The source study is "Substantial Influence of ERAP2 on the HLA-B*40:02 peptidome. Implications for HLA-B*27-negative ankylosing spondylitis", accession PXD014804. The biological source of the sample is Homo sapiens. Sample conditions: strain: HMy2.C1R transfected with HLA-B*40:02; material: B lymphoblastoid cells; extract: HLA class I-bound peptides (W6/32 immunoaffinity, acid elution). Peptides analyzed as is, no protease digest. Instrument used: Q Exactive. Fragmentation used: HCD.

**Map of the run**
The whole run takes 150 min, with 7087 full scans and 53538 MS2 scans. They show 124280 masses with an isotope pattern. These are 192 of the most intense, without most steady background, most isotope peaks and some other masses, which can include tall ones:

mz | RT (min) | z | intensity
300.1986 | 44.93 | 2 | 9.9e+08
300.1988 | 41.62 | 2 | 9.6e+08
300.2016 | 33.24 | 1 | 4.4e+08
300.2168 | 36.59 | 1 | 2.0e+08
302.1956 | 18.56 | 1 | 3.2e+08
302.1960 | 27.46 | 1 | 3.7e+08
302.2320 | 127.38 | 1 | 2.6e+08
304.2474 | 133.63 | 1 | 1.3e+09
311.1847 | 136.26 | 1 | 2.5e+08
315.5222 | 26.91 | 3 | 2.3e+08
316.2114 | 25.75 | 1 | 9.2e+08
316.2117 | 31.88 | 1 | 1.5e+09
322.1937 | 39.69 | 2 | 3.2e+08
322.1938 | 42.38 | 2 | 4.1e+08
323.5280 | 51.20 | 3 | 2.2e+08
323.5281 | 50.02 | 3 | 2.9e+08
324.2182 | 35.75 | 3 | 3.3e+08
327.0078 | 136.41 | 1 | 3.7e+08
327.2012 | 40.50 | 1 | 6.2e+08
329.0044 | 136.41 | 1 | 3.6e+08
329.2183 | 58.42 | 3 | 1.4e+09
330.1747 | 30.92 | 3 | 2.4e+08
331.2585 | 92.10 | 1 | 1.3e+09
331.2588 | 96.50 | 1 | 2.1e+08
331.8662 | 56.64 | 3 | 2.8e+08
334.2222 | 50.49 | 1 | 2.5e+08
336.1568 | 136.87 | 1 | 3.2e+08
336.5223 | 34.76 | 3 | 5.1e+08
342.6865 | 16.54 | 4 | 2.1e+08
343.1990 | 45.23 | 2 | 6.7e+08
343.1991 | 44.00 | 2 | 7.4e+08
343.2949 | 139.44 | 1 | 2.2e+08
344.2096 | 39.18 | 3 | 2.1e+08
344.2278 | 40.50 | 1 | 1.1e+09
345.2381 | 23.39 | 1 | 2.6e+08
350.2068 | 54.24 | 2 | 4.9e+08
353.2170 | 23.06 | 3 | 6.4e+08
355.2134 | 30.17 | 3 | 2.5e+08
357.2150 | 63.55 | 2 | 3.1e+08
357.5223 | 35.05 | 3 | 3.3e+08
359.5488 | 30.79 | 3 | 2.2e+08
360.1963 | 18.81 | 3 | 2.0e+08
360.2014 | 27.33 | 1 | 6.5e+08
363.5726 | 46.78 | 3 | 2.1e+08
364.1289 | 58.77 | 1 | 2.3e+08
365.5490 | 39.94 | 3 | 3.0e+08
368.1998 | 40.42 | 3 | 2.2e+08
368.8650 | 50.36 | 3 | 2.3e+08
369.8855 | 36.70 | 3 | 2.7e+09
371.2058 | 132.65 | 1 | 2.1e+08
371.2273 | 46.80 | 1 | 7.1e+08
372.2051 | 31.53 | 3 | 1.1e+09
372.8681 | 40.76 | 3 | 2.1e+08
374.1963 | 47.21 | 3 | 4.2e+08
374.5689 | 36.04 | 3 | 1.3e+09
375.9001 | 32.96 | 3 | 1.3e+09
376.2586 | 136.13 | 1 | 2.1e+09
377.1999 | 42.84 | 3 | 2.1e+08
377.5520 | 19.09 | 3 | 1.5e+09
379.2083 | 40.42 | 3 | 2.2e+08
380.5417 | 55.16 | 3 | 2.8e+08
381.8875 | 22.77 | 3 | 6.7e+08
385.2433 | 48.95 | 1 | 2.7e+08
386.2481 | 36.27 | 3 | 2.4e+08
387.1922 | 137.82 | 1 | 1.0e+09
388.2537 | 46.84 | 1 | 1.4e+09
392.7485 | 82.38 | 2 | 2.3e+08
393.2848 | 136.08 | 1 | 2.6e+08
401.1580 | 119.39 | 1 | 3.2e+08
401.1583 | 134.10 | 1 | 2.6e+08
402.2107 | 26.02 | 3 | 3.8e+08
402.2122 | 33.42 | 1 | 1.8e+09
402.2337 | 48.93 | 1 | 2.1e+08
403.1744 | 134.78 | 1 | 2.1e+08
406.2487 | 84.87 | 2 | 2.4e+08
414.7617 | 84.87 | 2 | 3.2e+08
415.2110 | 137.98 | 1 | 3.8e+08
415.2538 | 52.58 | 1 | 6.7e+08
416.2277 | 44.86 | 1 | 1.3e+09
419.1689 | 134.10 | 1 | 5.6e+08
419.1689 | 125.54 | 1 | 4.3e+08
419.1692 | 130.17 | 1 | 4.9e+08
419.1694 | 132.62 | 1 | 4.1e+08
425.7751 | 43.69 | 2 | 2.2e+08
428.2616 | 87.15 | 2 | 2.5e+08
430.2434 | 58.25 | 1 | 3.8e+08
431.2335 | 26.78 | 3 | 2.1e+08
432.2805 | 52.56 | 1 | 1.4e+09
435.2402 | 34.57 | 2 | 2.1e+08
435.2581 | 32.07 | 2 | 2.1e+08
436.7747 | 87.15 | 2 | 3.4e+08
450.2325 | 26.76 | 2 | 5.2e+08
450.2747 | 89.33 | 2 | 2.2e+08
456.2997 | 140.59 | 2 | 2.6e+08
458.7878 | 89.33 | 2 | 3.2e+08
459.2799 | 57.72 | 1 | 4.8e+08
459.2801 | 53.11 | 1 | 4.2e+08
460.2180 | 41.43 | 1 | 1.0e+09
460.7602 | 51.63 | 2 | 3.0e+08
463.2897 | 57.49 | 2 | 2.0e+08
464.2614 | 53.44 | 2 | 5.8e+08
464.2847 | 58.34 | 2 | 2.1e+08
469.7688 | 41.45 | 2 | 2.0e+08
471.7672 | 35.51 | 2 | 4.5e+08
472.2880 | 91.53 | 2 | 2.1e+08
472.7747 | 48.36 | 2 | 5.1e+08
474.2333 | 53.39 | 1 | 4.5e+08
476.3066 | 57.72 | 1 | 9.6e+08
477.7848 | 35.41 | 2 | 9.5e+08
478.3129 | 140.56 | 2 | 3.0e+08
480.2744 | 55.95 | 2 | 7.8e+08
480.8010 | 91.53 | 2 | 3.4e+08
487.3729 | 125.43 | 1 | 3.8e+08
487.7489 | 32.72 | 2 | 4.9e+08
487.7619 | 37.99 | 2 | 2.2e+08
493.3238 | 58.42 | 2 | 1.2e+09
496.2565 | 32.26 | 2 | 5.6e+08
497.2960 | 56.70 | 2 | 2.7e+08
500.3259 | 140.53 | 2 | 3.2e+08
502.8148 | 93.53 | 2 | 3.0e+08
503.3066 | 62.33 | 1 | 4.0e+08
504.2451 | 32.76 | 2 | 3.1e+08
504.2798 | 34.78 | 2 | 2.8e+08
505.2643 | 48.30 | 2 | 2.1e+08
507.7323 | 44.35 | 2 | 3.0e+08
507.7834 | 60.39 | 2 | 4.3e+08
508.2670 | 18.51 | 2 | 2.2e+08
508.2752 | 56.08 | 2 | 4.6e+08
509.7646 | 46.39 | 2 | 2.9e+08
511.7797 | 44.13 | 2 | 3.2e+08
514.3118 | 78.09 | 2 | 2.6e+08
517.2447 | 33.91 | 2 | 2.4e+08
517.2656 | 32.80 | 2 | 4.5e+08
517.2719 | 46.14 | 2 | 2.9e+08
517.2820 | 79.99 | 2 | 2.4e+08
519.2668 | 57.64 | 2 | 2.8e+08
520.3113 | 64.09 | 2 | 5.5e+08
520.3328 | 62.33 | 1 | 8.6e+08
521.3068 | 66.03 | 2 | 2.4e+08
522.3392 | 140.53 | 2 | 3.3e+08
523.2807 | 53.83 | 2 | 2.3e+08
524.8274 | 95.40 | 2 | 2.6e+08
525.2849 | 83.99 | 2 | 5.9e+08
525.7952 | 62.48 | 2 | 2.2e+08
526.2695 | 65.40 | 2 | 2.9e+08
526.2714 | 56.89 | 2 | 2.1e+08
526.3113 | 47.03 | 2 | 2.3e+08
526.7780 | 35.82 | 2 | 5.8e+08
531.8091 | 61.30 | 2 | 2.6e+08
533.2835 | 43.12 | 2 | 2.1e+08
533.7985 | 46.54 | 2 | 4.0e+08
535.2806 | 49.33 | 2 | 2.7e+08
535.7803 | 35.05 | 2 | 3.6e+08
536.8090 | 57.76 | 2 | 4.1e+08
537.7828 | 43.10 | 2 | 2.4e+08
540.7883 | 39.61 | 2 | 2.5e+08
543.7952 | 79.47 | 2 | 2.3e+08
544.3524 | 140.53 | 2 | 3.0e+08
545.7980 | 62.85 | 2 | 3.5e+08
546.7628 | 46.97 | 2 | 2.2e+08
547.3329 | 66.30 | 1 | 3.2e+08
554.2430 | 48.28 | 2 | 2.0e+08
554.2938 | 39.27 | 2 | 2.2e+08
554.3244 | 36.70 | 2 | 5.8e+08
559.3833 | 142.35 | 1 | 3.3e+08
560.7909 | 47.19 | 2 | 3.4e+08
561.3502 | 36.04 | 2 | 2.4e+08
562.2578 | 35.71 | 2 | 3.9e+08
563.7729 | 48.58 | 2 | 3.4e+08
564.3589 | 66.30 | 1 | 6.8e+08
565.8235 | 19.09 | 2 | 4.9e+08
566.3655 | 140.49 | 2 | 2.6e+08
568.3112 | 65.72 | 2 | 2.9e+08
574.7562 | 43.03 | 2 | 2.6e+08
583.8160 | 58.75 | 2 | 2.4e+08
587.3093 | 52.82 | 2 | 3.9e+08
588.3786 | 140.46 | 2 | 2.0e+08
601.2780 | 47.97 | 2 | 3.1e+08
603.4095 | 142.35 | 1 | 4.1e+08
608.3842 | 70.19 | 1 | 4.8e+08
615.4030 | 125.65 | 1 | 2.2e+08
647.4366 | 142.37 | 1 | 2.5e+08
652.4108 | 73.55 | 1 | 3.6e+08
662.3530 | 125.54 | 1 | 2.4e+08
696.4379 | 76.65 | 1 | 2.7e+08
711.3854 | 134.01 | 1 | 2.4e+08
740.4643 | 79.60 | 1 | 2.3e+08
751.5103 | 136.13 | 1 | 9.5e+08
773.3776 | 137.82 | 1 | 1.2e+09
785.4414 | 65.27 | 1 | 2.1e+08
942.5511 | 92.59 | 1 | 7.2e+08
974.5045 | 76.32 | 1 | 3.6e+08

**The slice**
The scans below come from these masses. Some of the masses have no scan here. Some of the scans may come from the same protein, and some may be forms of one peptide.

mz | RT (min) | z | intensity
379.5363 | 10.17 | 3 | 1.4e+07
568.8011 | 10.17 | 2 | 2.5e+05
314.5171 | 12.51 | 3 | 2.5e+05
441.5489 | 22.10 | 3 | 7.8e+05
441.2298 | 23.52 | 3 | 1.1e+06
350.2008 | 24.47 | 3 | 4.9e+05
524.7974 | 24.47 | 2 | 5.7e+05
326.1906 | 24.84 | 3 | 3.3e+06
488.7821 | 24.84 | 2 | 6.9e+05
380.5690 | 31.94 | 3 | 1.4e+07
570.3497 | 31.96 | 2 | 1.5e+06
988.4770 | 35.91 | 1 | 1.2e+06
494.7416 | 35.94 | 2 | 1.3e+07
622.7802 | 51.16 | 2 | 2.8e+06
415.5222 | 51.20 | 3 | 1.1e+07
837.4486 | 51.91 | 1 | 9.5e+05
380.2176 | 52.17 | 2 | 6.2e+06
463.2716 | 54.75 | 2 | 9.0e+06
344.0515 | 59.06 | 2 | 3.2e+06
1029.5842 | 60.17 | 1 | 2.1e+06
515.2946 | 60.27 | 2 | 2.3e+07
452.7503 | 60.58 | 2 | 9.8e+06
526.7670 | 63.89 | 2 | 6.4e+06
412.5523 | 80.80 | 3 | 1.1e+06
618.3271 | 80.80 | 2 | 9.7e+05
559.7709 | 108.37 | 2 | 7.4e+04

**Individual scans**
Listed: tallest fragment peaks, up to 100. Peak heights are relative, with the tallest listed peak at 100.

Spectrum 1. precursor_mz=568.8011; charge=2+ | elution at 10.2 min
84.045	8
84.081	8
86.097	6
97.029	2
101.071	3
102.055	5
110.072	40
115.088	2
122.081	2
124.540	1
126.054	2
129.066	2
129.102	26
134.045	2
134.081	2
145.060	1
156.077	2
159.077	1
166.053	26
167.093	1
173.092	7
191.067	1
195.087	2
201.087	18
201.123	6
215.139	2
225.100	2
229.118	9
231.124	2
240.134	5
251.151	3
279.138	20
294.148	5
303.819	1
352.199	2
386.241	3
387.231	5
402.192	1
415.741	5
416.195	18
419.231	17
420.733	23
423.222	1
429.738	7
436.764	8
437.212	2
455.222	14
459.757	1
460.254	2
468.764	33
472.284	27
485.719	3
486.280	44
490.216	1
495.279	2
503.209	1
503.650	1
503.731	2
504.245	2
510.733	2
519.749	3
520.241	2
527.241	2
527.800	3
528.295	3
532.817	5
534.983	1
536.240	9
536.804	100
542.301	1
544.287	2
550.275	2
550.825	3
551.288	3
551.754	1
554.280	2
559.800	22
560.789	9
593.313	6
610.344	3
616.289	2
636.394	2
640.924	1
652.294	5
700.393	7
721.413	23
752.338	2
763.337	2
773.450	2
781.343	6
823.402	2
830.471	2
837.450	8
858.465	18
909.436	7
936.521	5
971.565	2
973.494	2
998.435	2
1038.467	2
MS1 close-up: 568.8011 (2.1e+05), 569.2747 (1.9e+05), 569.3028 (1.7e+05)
Hits:
- AEVHRKHIM[Oxidation]: very high, 99%
Source protein: Large ribosomal subunit protein uL18 (RPL5, P46777)
Annotation: 166.053 [y1] | 279.138 [y2] | 416.195 [y3] | 544.287 [y4] | 700.393 [y5] | 837.450 [y6] | 419.231 [y6^2+] | 936.521 [y7] | 468.764 [y7^2+] | 201.087 [b2] | 437.212 [b4] | 593.313 [b5] | 721.413 [b6] | 858.465 [b7] | 429.738 [b7^2+] | 486.280 [b8^2+] | 215.139 [y2-CH4SO] | 636.394 [y5-CH4SO] | 773.450 [y6-CH4SO] | 387.231 [y6-CH4SO^2+] | 436.764 [y7-CH4SO^2+] | 460.254 [y7-NH3^2+] | 352.199 [b6-H2O^2+] | 420.733 [b7-H2O^2+] | 173.092 [a2] | 830.471 [a7] | 536.804 [prec-CH4SO^2+] | 559.800 [prec-H2O^2+] | 201.123 [internal EV-CO] | 229.118 [internal EV] | 251.151 [internal HI] | 84.045 [imm E-H2O] | 84.081 [imm K-NH3] | 86.097 [imm L/I] | 102.055 [imm E] | 110.072 [imm H]

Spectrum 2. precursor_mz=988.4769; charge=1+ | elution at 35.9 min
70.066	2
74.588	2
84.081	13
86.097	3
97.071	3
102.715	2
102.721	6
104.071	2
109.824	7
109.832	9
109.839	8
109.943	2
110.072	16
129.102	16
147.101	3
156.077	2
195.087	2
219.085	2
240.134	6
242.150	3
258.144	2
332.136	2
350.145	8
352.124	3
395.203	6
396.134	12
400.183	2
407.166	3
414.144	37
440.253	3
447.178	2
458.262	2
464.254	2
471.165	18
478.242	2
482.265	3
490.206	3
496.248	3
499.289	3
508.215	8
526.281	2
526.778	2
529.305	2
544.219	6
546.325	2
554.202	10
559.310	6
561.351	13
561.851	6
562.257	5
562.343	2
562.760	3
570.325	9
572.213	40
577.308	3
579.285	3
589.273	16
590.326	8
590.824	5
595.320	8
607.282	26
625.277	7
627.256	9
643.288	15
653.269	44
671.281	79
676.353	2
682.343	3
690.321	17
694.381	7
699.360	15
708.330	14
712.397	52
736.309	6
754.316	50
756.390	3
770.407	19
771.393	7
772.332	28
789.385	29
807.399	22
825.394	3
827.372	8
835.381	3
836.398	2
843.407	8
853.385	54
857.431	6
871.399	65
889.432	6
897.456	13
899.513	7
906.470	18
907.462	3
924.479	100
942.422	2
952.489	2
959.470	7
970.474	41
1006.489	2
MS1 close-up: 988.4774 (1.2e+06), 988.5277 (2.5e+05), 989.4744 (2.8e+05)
Hits:
- M[Oxidation]EHGTVTVV: very high, 99%
Source protein: Cell division control protein 45 homolog (CDC45, O75419)
Annotation: 712.397 [y7] | 414.144 [b3] | 471.165 [b4] | 572.213 [b5] | 671.281 [b6] | 772.332 [b7] | 871.399 [b8] | 694.381 [y7-H2O] | 350.145 [b3-CH4SO] | 407.166 [b4-CH4SO] | 508.215 [b5-CH4SO] | 554.202 [b5-H2O] | 607.282 [b6-CH4SO] | 653.269 [b6-H2O] | 708.330 [b7-CH4SO] | 754.316 [b7-H2O] | 807.399 [b8-CH4SO] | 853.385 [b8-H2O] | 544.219 [a5] | 643.288 [a6] | 843.407 [a8] | 924.479 [prec-CH4SO] | 970.474 [prec-H2O] | 195.087 [internal HG] | 240.134 [internal GTV-H2O] | 258.144 [internal GTV] | 395.203 [internal HGTV] | 110.072 [imm H]

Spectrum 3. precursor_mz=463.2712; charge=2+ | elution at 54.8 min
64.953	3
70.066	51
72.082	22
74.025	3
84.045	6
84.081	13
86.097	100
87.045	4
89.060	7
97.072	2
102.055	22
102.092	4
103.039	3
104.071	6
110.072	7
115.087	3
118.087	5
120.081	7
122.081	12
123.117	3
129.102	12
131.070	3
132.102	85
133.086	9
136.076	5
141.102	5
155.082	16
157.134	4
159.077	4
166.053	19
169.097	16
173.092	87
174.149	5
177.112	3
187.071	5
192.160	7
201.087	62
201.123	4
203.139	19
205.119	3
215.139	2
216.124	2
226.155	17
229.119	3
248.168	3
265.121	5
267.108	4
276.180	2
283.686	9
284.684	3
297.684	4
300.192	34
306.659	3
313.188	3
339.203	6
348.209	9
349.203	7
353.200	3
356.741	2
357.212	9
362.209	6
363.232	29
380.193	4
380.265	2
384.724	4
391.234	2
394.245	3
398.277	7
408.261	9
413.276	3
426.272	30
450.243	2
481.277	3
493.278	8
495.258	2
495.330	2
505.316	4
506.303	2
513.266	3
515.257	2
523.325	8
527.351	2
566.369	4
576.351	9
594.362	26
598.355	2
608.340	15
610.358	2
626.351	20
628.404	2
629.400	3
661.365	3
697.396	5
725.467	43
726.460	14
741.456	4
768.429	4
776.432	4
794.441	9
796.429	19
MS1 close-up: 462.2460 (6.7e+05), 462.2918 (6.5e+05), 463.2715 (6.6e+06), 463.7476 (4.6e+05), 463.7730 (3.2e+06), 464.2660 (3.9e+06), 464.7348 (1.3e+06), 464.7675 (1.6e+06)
Hits:
- AEPKSIPAL: very high, 99%
Source protein: Chromosome alignment-maintaining phosphoprotein 1 (CHAMP1, Q96JM3)
Annotation: 132.102 [y1] | 203.139 [y2] | 300.192 [y3] | 413.276 [y4] | 628.404 [y6] | 363.232 [y7^2+] | 201.087 [b2] | 513.266 [b5] | 626.351 [b6] | 362.209 [b7^2+] | 794.441 [b8] | 495.258 [b5-H2O] | 608.340 [b6-H2O] | 353.200 [b7-H2O^2+] | 776.432 [b8-H2O] | 173.092 [a2] | 598.355 [a6] | 141.102 [internal PA-CO] | 169.097 [internal PA] | 201.123 [internal SI] | 226.155 [internal PK] | 313.188 [internal PKS] | 426.272 [internal PKSI] | 523.325 [internal PKSIP] | 594.362 [internal PKSIPA] | 70.066 [imm P] | 84.045 [imm E-H2O] | 84.081 [imm K-NH3] | 86.097 [imm L/I] | 102.055 [imm E]

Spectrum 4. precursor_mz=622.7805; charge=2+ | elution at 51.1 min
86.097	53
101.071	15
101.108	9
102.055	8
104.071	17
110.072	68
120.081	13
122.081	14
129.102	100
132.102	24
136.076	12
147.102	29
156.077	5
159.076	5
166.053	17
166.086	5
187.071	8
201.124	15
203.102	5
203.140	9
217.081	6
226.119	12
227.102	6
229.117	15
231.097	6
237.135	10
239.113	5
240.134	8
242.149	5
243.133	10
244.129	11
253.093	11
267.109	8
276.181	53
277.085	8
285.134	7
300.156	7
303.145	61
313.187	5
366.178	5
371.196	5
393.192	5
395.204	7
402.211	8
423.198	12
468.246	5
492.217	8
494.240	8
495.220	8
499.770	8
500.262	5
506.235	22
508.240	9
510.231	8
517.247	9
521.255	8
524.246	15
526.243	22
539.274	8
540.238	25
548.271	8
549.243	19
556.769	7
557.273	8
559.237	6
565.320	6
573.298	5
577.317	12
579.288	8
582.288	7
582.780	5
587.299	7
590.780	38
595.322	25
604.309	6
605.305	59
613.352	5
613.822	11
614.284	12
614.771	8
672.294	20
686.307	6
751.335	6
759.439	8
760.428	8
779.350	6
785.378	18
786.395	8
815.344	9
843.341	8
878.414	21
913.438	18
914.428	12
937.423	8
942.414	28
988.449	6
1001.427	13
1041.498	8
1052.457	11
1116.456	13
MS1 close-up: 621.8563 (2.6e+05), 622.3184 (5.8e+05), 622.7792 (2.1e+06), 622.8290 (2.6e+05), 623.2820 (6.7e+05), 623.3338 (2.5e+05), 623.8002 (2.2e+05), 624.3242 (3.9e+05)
Hits:
- KDWEM[Oxidation]HVHF: very high, 99%
Source protein: Vesicular integral-membrane protein VIP36 (LMAN2, Q12907)
Annotation: 166.086 [y1] | 303.145 [y2] | 402.211 [y3] | 539.274 [y4] | 686.307 [y5] | 815.344 [y6] | 1001.427 [y7] | 1116.456 [y8] | 244.129 [b2] | 843.341 [b6] | 942.414 [b7] | 540.238 [b8^2+] | 285.134 [y2-H2O] | 492.217 [y7-H2O^2+] | 1052.457 [y8-CH4SO] | 226.119 [b2-H2O] | 227.102 [b2-NH3] | 779.350 [b6-CH4SO] | 878.414 [b7-CH4SO] | 101.108 [a1] | 590.780 [prec-CH4SO^2+] | 102.055 [imm E] | 110.072 [imm H] | 120.081 [imm F]

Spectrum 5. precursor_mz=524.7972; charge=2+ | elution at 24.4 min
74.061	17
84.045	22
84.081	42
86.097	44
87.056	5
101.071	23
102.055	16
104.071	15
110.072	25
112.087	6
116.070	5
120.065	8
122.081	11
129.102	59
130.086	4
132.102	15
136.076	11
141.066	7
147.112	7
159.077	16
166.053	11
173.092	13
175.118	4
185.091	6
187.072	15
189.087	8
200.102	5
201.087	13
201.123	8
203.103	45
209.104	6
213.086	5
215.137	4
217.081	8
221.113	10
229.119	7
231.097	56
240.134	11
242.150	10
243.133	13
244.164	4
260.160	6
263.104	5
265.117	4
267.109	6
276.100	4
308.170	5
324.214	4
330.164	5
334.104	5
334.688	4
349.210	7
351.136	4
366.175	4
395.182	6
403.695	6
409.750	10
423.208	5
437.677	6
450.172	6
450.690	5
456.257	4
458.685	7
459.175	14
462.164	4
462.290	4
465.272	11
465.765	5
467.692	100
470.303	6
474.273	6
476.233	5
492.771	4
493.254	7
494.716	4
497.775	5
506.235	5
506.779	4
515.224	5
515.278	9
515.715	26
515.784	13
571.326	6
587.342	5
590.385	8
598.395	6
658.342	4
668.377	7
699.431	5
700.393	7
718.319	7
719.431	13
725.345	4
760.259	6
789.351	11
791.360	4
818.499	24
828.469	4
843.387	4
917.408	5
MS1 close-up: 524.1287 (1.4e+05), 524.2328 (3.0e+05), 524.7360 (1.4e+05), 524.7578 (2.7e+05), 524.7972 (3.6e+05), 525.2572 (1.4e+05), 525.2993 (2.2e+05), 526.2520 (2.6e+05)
Hits:
- TEVEKIKTT: very high, 99%
Source protein: Dynactin subunit 2 (DCTN2, Q13561)
Annotation: 120.065 [y1] | 221.113 [y2] | 349.210 [y3] | 462.290 [y4] | 590.385 [y5] | 719.431 [y6] | 818.499 [y7] | 409.750 [y7^2+] | 474.273 [y8^2+] | 231.097 [b2] | 330.164 [b3] | 700.393 [b6] | 828.469 [b7] | 465.272 [b8^2+] | 102.055 [y1-H2O] | 465.765 [y8-NH3^2+] | 213.086 [b2-H2O] | 456.257 [b8-H2O^2+] | 74.061 [a1] | 203.103 [a2] | 515.784 [prec-H2O^2+] | 84.045 [imm E-H2O] | 84.081 [imm K-NH3] | 86.097 [imm L/I]
Further peaks fit a co-eluting peptide: GEM[Oxidation]QKQAQL, charge 2, m/z 524.76; its peaks: 132.102 [y1] | 187.072 [b2] | 260.160 [y2] | 334.104 [b3] | 462.164 [b4] | 718.319 [b6] | 789.351 [b7]

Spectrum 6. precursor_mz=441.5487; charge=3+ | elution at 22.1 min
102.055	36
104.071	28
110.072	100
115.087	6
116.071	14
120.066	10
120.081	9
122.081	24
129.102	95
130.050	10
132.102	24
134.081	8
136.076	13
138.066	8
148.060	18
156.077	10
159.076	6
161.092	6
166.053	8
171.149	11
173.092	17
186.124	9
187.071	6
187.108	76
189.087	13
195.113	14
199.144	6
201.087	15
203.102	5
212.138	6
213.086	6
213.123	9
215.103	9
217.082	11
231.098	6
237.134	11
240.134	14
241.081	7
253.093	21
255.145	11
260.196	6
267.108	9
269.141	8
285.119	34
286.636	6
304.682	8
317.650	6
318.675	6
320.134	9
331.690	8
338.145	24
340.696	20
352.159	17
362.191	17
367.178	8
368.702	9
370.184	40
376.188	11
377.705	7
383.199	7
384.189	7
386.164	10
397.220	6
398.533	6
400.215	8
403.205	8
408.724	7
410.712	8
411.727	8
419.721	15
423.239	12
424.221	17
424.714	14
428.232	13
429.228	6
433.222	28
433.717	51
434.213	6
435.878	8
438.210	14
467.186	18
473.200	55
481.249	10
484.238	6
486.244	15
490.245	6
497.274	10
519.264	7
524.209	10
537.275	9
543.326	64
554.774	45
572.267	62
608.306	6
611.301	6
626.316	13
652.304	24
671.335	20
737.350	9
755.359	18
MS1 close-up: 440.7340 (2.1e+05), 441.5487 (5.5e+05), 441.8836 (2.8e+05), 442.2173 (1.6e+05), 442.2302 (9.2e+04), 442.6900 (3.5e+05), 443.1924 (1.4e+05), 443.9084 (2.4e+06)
Hits:
- DVHDGKVVSTHE: very high, 99%
Source protein: Keratin, type I cytoskeletal 14 (KRT14, P02533) (or a close relative), a common contaminant
Annotation: 148.060 [y1] | 285.119 [y2] | 386.164 [y3] | 473.200 [y4] | 572.267 [y5] | 286.636 [y5^2+] | 671.335 [y6] | 400.215 [y7^2+] | 486.244 [y9^2+] | 554.774 [y10^2+] | 370.184 [y10^3+] | 403.205 [y11^3+] | 215.103 [b2] | 352.159 [b3] | 467.186 [b4] | 524.209 [b5] | 652.304 [b6] | 376.188 [b7^2+] | 130.050 [y1-H2O] | 267.108 [y2-H2O] | 419.721 [y8-H2O^2+] | 317.650 [b6-H2O^2+] | 367.178 [b7-H2O^2+] | 187.108 [a2] | 435.878 [prec-NH3^3+] | 438.210 [internal HDGK] | 102.055 [imm E] | 110.072 [imm H]

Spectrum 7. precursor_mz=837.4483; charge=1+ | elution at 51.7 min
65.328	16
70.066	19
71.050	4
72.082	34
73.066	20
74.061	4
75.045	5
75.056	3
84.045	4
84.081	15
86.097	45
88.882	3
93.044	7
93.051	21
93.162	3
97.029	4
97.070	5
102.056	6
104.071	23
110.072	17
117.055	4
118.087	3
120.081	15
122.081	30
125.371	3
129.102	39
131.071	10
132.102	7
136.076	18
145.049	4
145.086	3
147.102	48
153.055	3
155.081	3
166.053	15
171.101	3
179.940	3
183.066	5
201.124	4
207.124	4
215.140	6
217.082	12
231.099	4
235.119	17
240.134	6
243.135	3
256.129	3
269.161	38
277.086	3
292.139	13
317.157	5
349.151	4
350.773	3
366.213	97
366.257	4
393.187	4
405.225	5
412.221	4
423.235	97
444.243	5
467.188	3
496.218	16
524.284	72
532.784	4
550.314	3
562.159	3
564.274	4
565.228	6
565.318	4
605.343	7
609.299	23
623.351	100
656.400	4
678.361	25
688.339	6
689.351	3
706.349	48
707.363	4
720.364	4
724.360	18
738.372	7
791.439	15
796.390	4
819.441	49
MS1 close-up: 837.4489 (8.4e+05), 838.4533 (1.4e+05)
Hits:
- VDVTGPHL: very high, 99%
Source protein: Proteasome subunit beta type-7 (PSMB7, Q99436)
Annotation: 132.102 [y1] | 269.161 [y2] | 366.213 [y3] | 423.235 [y4] | 524.284 [y5] | 623.351 [y6] | 738.372 [y7] | 706.349 [b7] | 405.225 [y4-H2O] | 605.343 [y6-H2O] | 720.364 [y7-H2O] | 688.339 [b7-H2O] | 678.361 [a7] | 819.441 [prec-H2O] | 155.081 [internal GP] | 201.124 [internal VT] | 207.124 [internal PH-CO] | 235.119 [internal PH] | 256.129 [internal TGP] | 292.139 [internal GPH] | 393.187 [internal TGPH] | 70.066 [imm P] | 72.082 [imm V] | 74.061 [imm T] | 86.097 [imm L/I] | 110.072 [imm H]

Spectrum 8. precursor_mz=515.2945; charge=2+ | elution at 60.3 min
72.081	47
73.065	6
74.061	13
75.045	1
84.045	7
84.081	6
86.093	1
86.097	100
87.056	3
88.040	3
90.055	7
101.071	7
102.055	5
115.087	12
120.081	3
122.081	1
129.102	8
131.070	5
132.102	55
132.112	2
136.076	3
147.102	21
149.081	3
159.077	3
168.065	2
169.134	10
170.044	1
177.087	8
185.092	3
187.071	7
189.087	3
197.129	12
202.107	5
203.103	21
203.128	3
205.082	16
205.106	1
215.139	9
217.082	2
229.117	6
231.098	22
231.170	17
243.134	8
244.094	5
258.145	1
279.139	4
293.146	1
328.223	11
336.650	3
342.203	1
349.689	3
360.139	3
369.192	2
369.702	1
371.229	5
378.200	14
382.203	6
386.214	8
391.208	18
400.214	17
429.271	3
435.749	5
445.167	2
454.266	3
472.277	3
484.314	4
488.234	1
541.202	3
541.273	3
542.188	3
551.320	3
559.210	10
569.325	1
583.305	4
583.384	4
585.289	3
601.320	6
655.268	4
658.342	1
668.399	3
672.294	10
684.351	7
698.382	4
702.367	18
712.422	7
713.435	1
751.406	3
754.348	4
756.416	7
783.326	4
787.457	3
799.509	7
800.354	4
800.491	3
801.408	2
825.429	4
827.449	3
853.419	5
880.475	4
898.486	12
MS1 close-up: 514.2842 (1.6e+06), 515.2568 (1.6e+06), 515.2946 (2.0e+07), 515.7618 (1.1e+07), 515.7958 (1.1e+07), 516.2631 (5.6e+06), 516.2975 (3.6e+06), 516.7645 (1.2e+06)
Hits:
- TEEKLTPVL: very high, 99%
Source protein: Dynactin subunit 2 (DCTN2, Q13561)
Annotation: 132.102 [y1] | 231.170 [y2] | 328.223 [y3] | 429.271 [y4] | 231.098 [b2] | 360.139 [b3] | 488.234 [b4] | 601.320 [b5] | 702.367 [b6] | 400.214 [b7^2+] | 898.486 [b8] | 583.305 [b5-H2O] | 684.351 [b6-H2O] | 391.208 [b7-H2O^2+] | 880.475 [b8-H2O] | 74.061 [a1] | 203.103 [a2] | 169.134 [internal PV-CO] | 197.129 [internal PV] | 215.139 [internal LT] | 258.145 [internal EK] | 472.277 [internal EKLT] | 72.081 [imm V] | 84.045 [imm E-H2O] | 84.081 [imm K-NH3] | 86.097 [imm L/I] | 102.055 [imm E]
Further peaks fit a co-eluting peptide: IEKIVEIDA, charge 2, m/z 515.29; its peaks: 90.055 [y1] | 205.082 [y2] | 243.134 [b2] | 371.229 [b3] | 484.314 [b4] | 583.384 [b5] | 712.422 [b6] | 787.457 [y7]

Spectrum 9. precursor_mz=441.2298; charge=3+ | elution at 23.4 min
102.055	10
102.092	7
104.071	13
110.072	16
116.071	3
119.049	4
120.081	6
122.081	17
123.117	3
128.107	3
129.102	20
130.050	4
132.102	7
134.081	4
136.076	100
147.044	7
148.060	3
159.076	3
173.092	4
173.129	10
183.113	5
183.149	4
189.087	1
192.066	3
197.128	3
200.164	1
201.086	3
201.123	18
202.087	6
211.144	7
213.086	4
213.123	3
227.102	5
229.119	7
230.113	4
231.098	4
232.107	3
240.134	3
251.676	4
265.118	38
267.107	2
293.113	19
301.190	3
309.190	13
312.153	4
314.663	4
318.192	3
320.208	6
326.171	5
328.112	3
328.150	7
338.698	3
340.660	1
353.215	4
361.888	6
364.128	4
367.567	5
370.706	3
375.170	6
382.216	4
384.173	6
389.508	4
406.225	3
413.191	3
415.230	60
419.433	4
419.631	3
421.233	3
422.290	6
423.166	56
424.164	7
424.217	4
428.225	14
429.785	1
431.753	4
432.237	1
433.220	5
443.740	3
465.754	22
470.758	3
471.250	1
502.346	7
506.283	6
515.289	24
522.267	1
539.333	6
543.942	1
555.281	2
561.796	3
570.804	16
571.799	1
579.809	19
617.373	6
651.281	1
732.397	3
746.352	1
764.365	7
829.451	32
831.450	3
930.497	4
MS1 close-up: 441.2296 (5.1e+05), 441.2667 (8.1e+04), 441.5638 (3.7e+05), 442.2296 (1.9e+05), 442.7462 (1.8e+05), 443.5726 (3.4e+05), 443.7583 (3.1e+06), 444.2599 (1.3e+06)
Hits:
- YEVTPDDKRKA: very high, 99%
Source protein: G protein-coupled receptor kinase 6 (GRK6, P43250)
Annotation: 502.346 [y4] | 251.676 [y4^2+] | 617.373 [y5] | 309.190 [y5^2+] | 732.397 [y6] | 829.451 [y7] | 415.230 [y7^2+] | 930.497 [y8] | 465.754 [y8^2+] | 515.289 [y9^2+] | 579.809 [y10^2+] | 293.113 [b2] | 201.123 [y2-NH3] | 406.225 [y7-H2O^2+] | 506.283 [y9-H2O^2+] | 570.804 [y10-H2O^2+] | 265.118 [a2] | 213.086 [internal PD] | 229.119 [internal EV] | 328.112 [internal PDD] | 102.055 [imm E] | 136.076 [imm Y]

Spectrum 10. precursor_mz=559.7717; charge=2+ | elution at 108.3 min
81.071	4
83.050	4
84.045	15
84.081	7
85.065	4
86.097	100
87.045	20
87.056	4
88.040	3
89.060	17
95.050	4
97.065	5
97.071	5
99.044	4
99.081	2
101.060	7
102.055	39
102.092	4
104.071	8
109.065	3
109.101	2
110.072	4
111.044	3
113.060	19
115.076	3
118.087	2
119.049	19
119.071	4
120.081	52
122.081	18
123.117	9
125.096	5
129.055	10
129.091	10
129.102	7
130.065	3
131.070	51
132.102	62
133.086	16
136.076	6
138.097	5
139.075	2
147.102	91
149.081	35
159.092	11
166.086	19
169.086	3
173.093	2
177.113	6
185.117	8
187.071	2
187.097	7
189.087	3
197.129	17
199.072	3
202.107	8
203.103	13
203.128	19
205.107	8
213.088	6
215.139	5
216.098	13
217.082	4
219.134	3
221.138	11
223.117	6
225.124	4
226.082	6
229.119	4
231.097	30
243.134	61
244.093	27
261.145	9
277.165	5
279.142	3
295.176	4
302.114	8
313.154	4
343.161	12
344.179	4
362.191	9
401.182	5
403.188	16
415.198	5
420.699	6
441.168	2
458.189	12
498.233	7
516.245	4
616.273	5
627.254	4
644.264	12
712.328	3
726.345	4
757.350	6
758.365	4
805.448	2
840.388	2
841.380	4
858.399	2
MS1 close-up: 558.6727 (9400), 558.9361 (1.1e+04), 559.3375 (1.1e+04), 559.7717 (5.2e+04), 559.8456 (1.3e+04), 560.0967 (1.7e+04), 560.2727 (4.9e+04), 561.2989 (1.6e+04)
Hits:
- NEVDWLTEL: very high, 99%
Source protein: HMG box-containing protein 1 (HBP1, O60381)
Annotation: 132.102 [y1] | 261.145 [y2] | 362.191 [y3] | 244.093 [b2] | 343.161 [b3] | 458.189 [b4] | 644.264 [b5] | 757.350 [b6] | 858.399 [b7] | 243.134 [y2-H2O] | 344.179 [y3-H2O] | 758.365 [y6-H2O] | 226.082 [b2-H2O] | 840.388 [b7-H2O] | 841.380 [b7-NH3] | 87.056 [a1] | 216.098 [a2] | 616.273 [a5] | 401.182 [internal VDW] | 415.198 [internal DWL] | 516.245 [internal DWLT] | 84.045 [imm E-H2O] | 86.097 [imm L/I] | 88.040 [imm D] | 102.055 [imm E] | 159.092 [imm W]

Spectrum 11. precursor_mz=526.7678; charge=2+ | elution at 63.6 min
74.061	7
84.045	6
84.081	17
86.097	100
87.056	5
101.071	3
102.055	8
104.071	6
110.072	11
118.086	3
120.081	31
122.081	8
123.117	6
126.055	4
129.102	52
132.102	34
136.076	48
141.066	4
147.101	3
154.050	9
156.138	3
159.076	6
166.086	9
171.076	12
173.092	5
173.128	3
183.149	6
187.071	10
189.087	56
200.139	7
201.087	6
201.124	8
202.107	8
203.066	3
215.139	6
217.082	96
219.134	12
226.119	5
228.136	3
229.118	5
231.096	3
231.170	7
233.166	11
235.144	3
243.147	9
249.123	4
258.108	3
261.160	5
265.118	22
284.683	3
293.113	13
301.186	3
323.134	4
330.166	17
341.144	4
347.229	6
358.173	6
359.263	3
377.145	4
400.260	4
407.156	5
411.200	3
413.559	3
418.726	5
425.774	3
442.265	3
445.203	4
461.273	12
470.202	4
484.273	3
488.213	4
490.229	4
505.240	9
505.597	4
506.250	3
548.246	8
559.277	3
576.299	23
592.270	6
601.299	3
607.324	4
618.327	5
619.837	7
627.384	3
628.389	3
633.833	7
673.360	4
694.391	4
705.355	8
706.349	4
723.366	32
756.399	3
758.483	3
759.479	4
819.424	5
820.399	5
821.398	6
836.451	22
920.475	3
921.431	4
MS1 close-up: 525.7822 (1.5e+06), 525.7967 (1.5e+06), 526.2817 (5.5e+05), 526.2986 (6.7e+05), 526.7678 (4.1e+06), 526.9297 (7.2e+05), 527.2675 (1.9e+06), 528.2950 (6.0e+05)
Hits:
- SELFDNKSL: very high, 99%
Source protein: Disks large-associated protein 5 (DLGAP5, Q15398)
Annotation: 132.102 [y1] | 219.134 [y2] | 347.229 [y3] | 461.273 [y4] | 576.299 [y5] | 723.366 [y6] | 836.451 [y7] | 418.726 [y7^2+] | 217.082 [b2] | 330.166 [b3] | 921.431 [b8] | 201.124 [y2-H2O] | 559.277 [y5-NH3] | 705.355 [y6-H2O] | 819.424 [y7-NH3] | 189.087 [a2] | 233.166 [internal LF-CO] | 243.147 [internal NK] | 261.160 [internal LF] | 358.173 [internal DNK] | 377.145 [internal FDN] | 445.203 [internal DNKS] | 490.229 [internal LFDN] | 505.240 [internal FDNK] | 84.045 [imm E-H2O] | 84.081 [imm K-NH3] | 86.097 [imm L/I] | 87.056 [imm N] | 102.055 [imm E] | 120.081 [imm F]

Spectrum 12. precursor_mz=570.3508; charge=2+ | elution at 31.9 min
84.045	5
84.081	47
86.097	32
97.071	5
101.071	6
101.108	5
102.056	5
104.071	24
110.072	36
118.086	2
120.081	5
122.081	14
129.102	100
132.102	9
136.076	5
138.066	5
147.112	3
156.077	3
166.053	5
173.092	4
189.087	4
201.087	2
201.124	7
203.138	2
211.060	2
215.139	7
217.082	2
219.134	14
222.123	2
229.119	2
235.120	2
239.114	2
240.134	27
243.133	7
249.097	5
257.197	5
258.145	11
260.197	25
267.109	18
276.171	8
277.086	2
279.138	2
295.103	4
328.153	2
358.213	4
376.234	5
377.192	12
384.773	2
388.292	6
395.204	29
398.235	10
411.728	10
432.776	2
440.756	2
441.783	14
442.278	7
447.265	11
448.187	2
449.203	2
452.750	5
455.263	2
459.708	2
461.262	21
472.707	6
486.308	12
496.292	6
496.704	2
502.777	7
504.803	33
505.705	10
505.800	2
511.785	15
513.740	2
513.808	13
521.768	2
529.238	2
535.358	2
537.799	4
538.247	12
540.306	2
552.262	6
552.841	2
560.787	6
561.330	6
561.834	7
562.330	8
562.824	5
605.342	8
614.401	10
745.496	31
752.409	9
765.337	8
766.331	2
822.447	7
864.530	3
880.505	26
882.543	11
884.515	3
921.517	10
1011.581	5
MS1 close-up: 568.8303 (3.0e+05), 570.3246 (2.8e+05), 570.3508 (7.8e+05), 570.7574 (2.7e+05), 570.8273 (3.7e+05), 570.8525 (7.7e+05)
Hits:
- KEHPLFKKL: very high, 99%
Source protein: G protein-coupled receptor kinase 6 (GRK6, P43250)
Annotation: 132.102 [y1] | 260.197 [y2] | 388.292 [y3] | 535.358 [y4] | 745.496 [y6] | 441.783 [y7^2+] | 258.145 [b2] | 395.204 [b3] | 605.342 [b5] | 752.409 [b6] | 880.505 [b7] | 440.756 [b7^2+] | 504.803 [b8^2+] | 240.134 [b2-H2O] | 377.192 [b3-H2O] | 496.292 [b8-NH3^2+] | 101.108 [a1] | 561.834 [prec-NH3^2+] | 358.213 [internal PLF] | 486.308 [internal PLFK] | 614.401 [internal PLFKK] | 84.045 [imm E-H2O] | 84.081 [imm K-NH3] | 86.097 [imm L/I] | 102.056 [imm E] | 110.072 [imm H] | 120.081 [imm F]

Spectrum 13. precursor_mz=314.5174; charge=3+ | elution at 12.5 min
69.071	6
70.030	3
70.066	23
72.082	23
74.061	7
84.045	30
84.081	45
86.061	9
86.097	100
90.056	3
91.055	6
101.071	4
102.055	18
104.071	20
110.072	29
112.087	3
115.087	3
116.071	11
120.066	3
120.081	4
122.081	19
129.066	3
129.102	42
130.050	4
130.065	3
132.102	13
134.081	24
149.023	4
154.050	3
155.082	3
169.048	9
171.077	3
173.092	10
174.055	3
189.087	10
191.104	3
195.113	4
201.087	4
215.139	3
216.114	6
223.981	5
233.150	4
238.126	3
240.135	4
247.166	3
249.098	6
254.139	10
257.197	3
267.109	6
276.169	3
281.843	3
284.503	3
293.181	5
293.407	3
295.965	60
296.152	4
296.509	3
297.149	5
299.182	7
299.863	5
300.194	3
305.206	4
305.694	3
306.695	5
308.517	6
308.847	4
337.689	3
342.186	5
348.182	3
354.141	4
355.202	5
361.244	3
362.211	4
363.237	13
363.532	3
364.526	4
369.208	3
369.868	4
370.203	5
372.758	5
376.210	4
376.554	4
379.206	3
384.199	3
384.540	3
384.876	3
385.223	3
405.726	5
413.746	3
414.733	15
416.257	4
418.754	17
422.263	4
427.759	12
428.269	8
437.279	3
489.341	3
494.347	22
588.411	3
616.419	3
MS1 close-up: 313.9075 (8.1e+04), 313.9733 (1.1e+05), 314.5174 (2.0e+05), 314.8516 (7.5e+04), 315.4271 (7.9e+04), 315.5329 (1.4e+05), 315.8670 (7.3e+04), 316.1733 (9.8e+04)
Hits:
- SEHVKKTL: very high, 99%
Source protein: Disks large-associated protein 5 (DLGAP5, Q15398)
Annotation: 132.102 [y1] | 233.150 [y2] | 361.244 [y3] | 489.341 [y4] | 588.411 [y5] | 363.237 [y6^2+] | 427.759 [y7^2+] | 354.141 [b3] | 355.202 [b6^2+] | 405.726 [b7^2+] | 215.139 [y2-H2O] | 418.754 [y7-H2O^2+] | 189.087 [a2] | 308.517 [prec-H2O^3+] | 308.847 [prec-NH3^3+] | 72.082 [imm V] | 74.061 [imm T] | 84.045 [imm E-H2O] | 84.081 [imm K-NH3] | 86.097 [imm L/I] | 102.055 [imm E] | 110.072 [imm H]

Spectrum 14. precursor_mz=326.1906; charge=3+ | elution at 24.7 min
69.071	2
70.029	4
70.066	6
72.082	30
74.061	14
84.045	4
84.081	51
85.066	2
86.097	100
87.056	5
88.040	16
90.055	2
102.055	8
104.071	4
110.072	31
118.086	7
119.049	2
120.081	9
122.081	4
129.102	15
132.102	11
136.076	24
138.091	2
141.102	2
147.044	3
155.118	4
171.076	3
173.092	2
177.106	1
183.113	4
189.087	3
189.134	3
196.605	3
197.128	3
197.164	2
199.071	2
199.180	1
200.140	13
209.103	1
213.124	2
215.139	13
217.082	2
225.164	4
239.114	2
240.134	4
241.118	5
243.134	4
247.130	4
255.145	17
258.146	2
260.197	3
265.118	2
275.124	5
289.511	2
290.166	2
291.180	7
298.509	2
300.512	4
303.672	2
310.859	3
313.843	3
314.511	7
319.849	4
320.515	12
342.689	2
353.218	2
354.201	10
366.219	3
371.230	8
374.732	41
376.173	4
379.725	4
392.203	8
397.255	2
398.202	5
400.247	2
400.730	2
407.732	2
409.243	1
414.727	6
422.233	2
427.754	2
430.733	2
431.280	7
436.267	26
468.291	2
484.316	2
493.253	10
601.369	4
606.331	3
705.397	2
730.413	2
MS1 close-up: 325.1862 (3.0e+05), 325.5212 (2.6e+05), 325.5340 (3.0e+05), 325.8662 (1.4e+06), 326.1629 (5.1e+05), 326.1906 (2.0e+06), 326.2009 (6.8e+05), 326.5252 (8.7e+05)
Hits:
- KELLTHHV: very high, 99%
Source protein: General transcription factor IIH subunit 2 (GTF2H2, Q13888)
Annotation: 118.086 [y1] | 255.145 [y2] | 392.203 [y3] | 196.605 [y3^2+] | 493.253 [y4] | 247.130 [y4^2+] | 606.331 [y5] | 303.672 [y5^2+] | 258.146 [b2] | 371.230 [b3] | 484.316 [b4] | 240.134 [b2-H2O] | 241.118 [b2-NH3] | 353.218 [b3-H2O] | 354.201 [b3-NH3] | 705.397 [b6-NH3] | 320.515 [prec-NH3^3+] | 376.173 [internal THH] | 72.082 [imm V] | 74.061 [imm T] | 84.045 [imm E-H2O] | 84.081 [imm K-NH3] | 86.097 [imm L/I] | 102.055 [imm E] | 110.072 [imm H]

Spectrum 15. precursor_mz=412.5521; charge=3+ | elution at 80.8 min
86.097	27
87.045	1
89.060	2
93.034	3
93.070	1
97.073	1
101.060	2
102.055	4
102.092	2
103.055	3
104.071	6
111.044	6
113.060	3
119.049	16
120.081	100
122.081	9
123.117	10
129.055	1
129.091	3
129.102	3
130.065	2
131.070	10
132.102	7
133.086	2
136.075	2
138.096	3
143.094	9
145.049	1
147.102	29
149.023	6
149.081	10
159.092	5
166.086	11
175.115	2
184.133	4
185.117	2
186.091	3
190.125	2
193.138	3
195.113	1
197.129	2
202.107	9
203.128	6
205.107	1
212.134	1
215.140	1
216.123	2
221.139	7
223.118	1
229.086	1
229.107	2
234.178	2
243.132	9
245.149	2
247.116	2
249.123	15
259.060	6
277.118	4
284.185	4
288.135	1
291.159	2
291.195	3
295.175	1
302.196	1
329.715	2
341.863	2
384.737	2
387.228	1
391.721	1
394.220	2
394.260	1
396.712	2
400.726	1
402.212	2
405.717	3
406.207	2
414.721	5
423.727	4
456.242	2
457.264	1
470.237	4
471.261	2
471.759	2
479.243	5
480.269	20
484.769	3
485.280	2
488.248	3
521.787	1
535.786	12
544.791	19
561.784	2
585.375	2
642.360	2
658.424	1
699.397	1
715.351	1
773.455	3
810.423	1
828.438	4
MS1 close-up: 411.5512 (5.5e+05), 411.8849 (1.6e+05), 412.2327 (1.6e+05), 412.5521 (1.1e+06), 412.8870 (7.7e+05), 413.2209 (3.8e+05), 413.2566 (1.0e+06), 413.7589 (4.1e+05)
Hits:
- FEWDRKLEL: very high, 99%
Source protein: Disks large-associated protein 5 (DLGAP5, Q15398)
Annotation: 132.102 [y1] | 658.424 [y5] | 329.715 [y5^2+] | 773.455 [y6] | 387.228 [y6^2+] | 480.269 [y7^2+] | 544.791 [y8^2+] | 277.118 [b2] | 243.132 [y2-H2O] | 471.261 [y7-H2O^2+] | 471.759 [y7-NH3^2+] | 535.786 [y8-H2O^2+] | 249.123 [a2] | 86.097 [imm L/I] | 102.055 [imm E] | 120.081 [imm F] | 159.092 [imm W]

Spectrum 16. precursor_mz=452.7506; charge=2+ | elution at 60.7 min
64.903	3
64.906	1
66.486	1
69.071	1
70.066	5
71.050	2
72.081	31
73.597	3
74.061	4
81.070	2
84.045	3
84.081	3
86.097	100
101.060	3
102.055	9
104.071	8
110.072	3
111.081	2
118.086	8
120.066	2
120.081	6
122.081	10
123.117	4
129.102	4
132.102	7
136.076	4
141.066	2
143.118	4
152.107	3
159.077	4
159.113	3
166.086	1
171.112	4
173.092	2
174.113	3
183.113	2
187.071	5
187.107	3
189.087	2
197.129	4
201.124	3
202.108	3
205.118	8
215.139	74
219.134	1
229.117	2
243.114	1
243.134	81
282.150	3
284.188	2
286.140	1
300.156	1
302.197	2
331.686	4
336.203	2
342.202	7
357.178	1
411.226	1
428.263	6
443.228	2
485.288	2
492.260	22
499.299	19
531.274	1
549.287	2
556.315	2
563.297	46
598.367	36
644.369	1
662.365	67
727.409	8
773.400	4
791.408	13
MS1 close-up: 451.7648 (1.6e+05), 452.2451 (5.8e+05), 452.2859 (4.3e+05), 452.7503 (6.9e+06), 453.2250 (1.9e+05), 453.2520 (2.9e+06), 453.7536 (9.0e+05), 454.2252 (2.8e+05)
Hits:
- LEVAGRM[Oxidation]L: very high, 99%
Source protein: Ubiquitin-like FUBI-ribosomal protein eS30 fusion protein (FAU, P62861)
Annotation: 132.102 [y1] | 492.260 [y4] | 563.297 [y5] | 282.150 [y5^2+] | 662.365 [y6] | 331.686 [y6^2+] | 791.408 [y7] | 243.134 [b2] | 342.202 [b3] | 773.400 [b7] | 428.263 [y4-CH4SO] | 499.299 [y5-CH4SO] | 598.367 [y6-CH4SO] | 727.409 [y7-CH4SO] | 215.139 [a2] | 143.118 [internal VA-CO] | 171.112 [internal VA] | 201.124 [internal EV-CO] | 229.117 [internal EV] | 300.156 [internal EVA] | 357.178 [internal EVAG] | 72.081 [imm V] | 84.045 [imm E-H2O] | 86.097 [imm L/I] | 102.055 [imm E]

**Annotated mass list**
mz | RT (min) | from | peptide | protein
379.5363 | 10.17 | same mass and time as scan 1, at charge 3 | AEVHRKHIM[Oxidation] | RPL5
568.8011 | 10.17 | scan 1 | AEVHRKHIM[Oxidation] | RPL5
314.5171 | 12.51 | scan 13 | SEHVKKTL | DLGAP5
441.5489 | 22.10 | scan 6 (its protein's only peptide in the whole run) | DVHDGKVVSTHE | KRT14 (or a close relative), a contaminant (rests on one peptide)
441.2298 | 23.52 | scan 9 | YEVTPDDKRKA | GRK6
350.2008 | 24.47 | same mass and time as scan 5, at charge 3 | TEVEKIKTT | DCTN2
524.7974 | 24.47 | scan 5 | TEVEKIKTT | DCTN2
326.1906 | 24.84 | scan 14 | KELLTHHV | GTF2H2
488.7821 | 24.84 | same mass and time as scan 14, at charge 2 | KELLTHHV | GTF2H2
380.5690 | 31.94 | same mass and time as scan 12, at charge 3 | KEHPLFKKL | GRK6
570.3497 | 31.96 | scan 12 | KEHPLFKKL | GRK6
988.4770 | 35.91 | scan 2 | M[Oxidation]EHGTVTVV | CDC45
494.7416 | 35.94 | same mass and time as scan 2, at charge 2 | M[Oxidation]EHGTVTVV | CDC45
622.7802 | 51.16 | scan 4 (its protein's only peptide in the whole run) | KDWEM[Oxidation]HVHF | LMAN2 (rests on one peptide)
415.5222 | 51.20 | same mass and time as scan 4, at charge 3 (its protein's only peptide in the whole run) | KDWEM[Oxidation]HVHF | LMAN2 (rests on one peptide)
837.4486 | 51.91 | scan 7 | VDVTGPHL | PSMB7
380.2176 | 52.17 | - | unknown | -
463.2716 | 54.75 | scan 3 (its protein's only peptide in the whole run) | AEPKSIPAL | CHAMP1 (rests on one peptide)
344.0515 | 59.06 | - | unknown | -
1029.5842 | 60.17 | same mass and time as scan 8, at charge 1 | TEEKLTPVL | DCTN2
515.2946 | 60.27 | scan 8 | TEEKLTPVL | DCTN2
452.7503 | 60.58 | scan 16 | LEVAGRM[Oxidation]L | FAU
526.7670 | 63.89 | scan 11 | SELFDNKSL | DLGAP5
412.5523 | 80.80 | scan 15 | FEWDRKLEL | DLGAP5
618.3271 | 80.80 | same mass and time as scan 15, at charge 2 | FEWDRKLEL | DLGAP5
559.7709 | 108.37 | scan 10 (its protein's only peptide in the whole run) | NEVDWLTEL | HBP1 (rests on one peptide)

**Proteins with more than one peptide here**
- Scans 5 and 8: 2 peptides of Dynactin subunit 2 (DCTN2, Q13561). These scans cover residues 115-123 and 129-137 of its 401 residues.
- Scans 9 and 12: 2 peptides of G protein-coupled receptor kinase 6 (GRK6, P43250). These scans cover residues 90-100 and 443-451 of its 576 residues.
- Scans 11, 13 and 15: 3 peptides of Disks large-associated protein 5 (DLGAP5, Q15398). These scans cover residues 449-457, 673-680 and 789-797 of its 846 residues.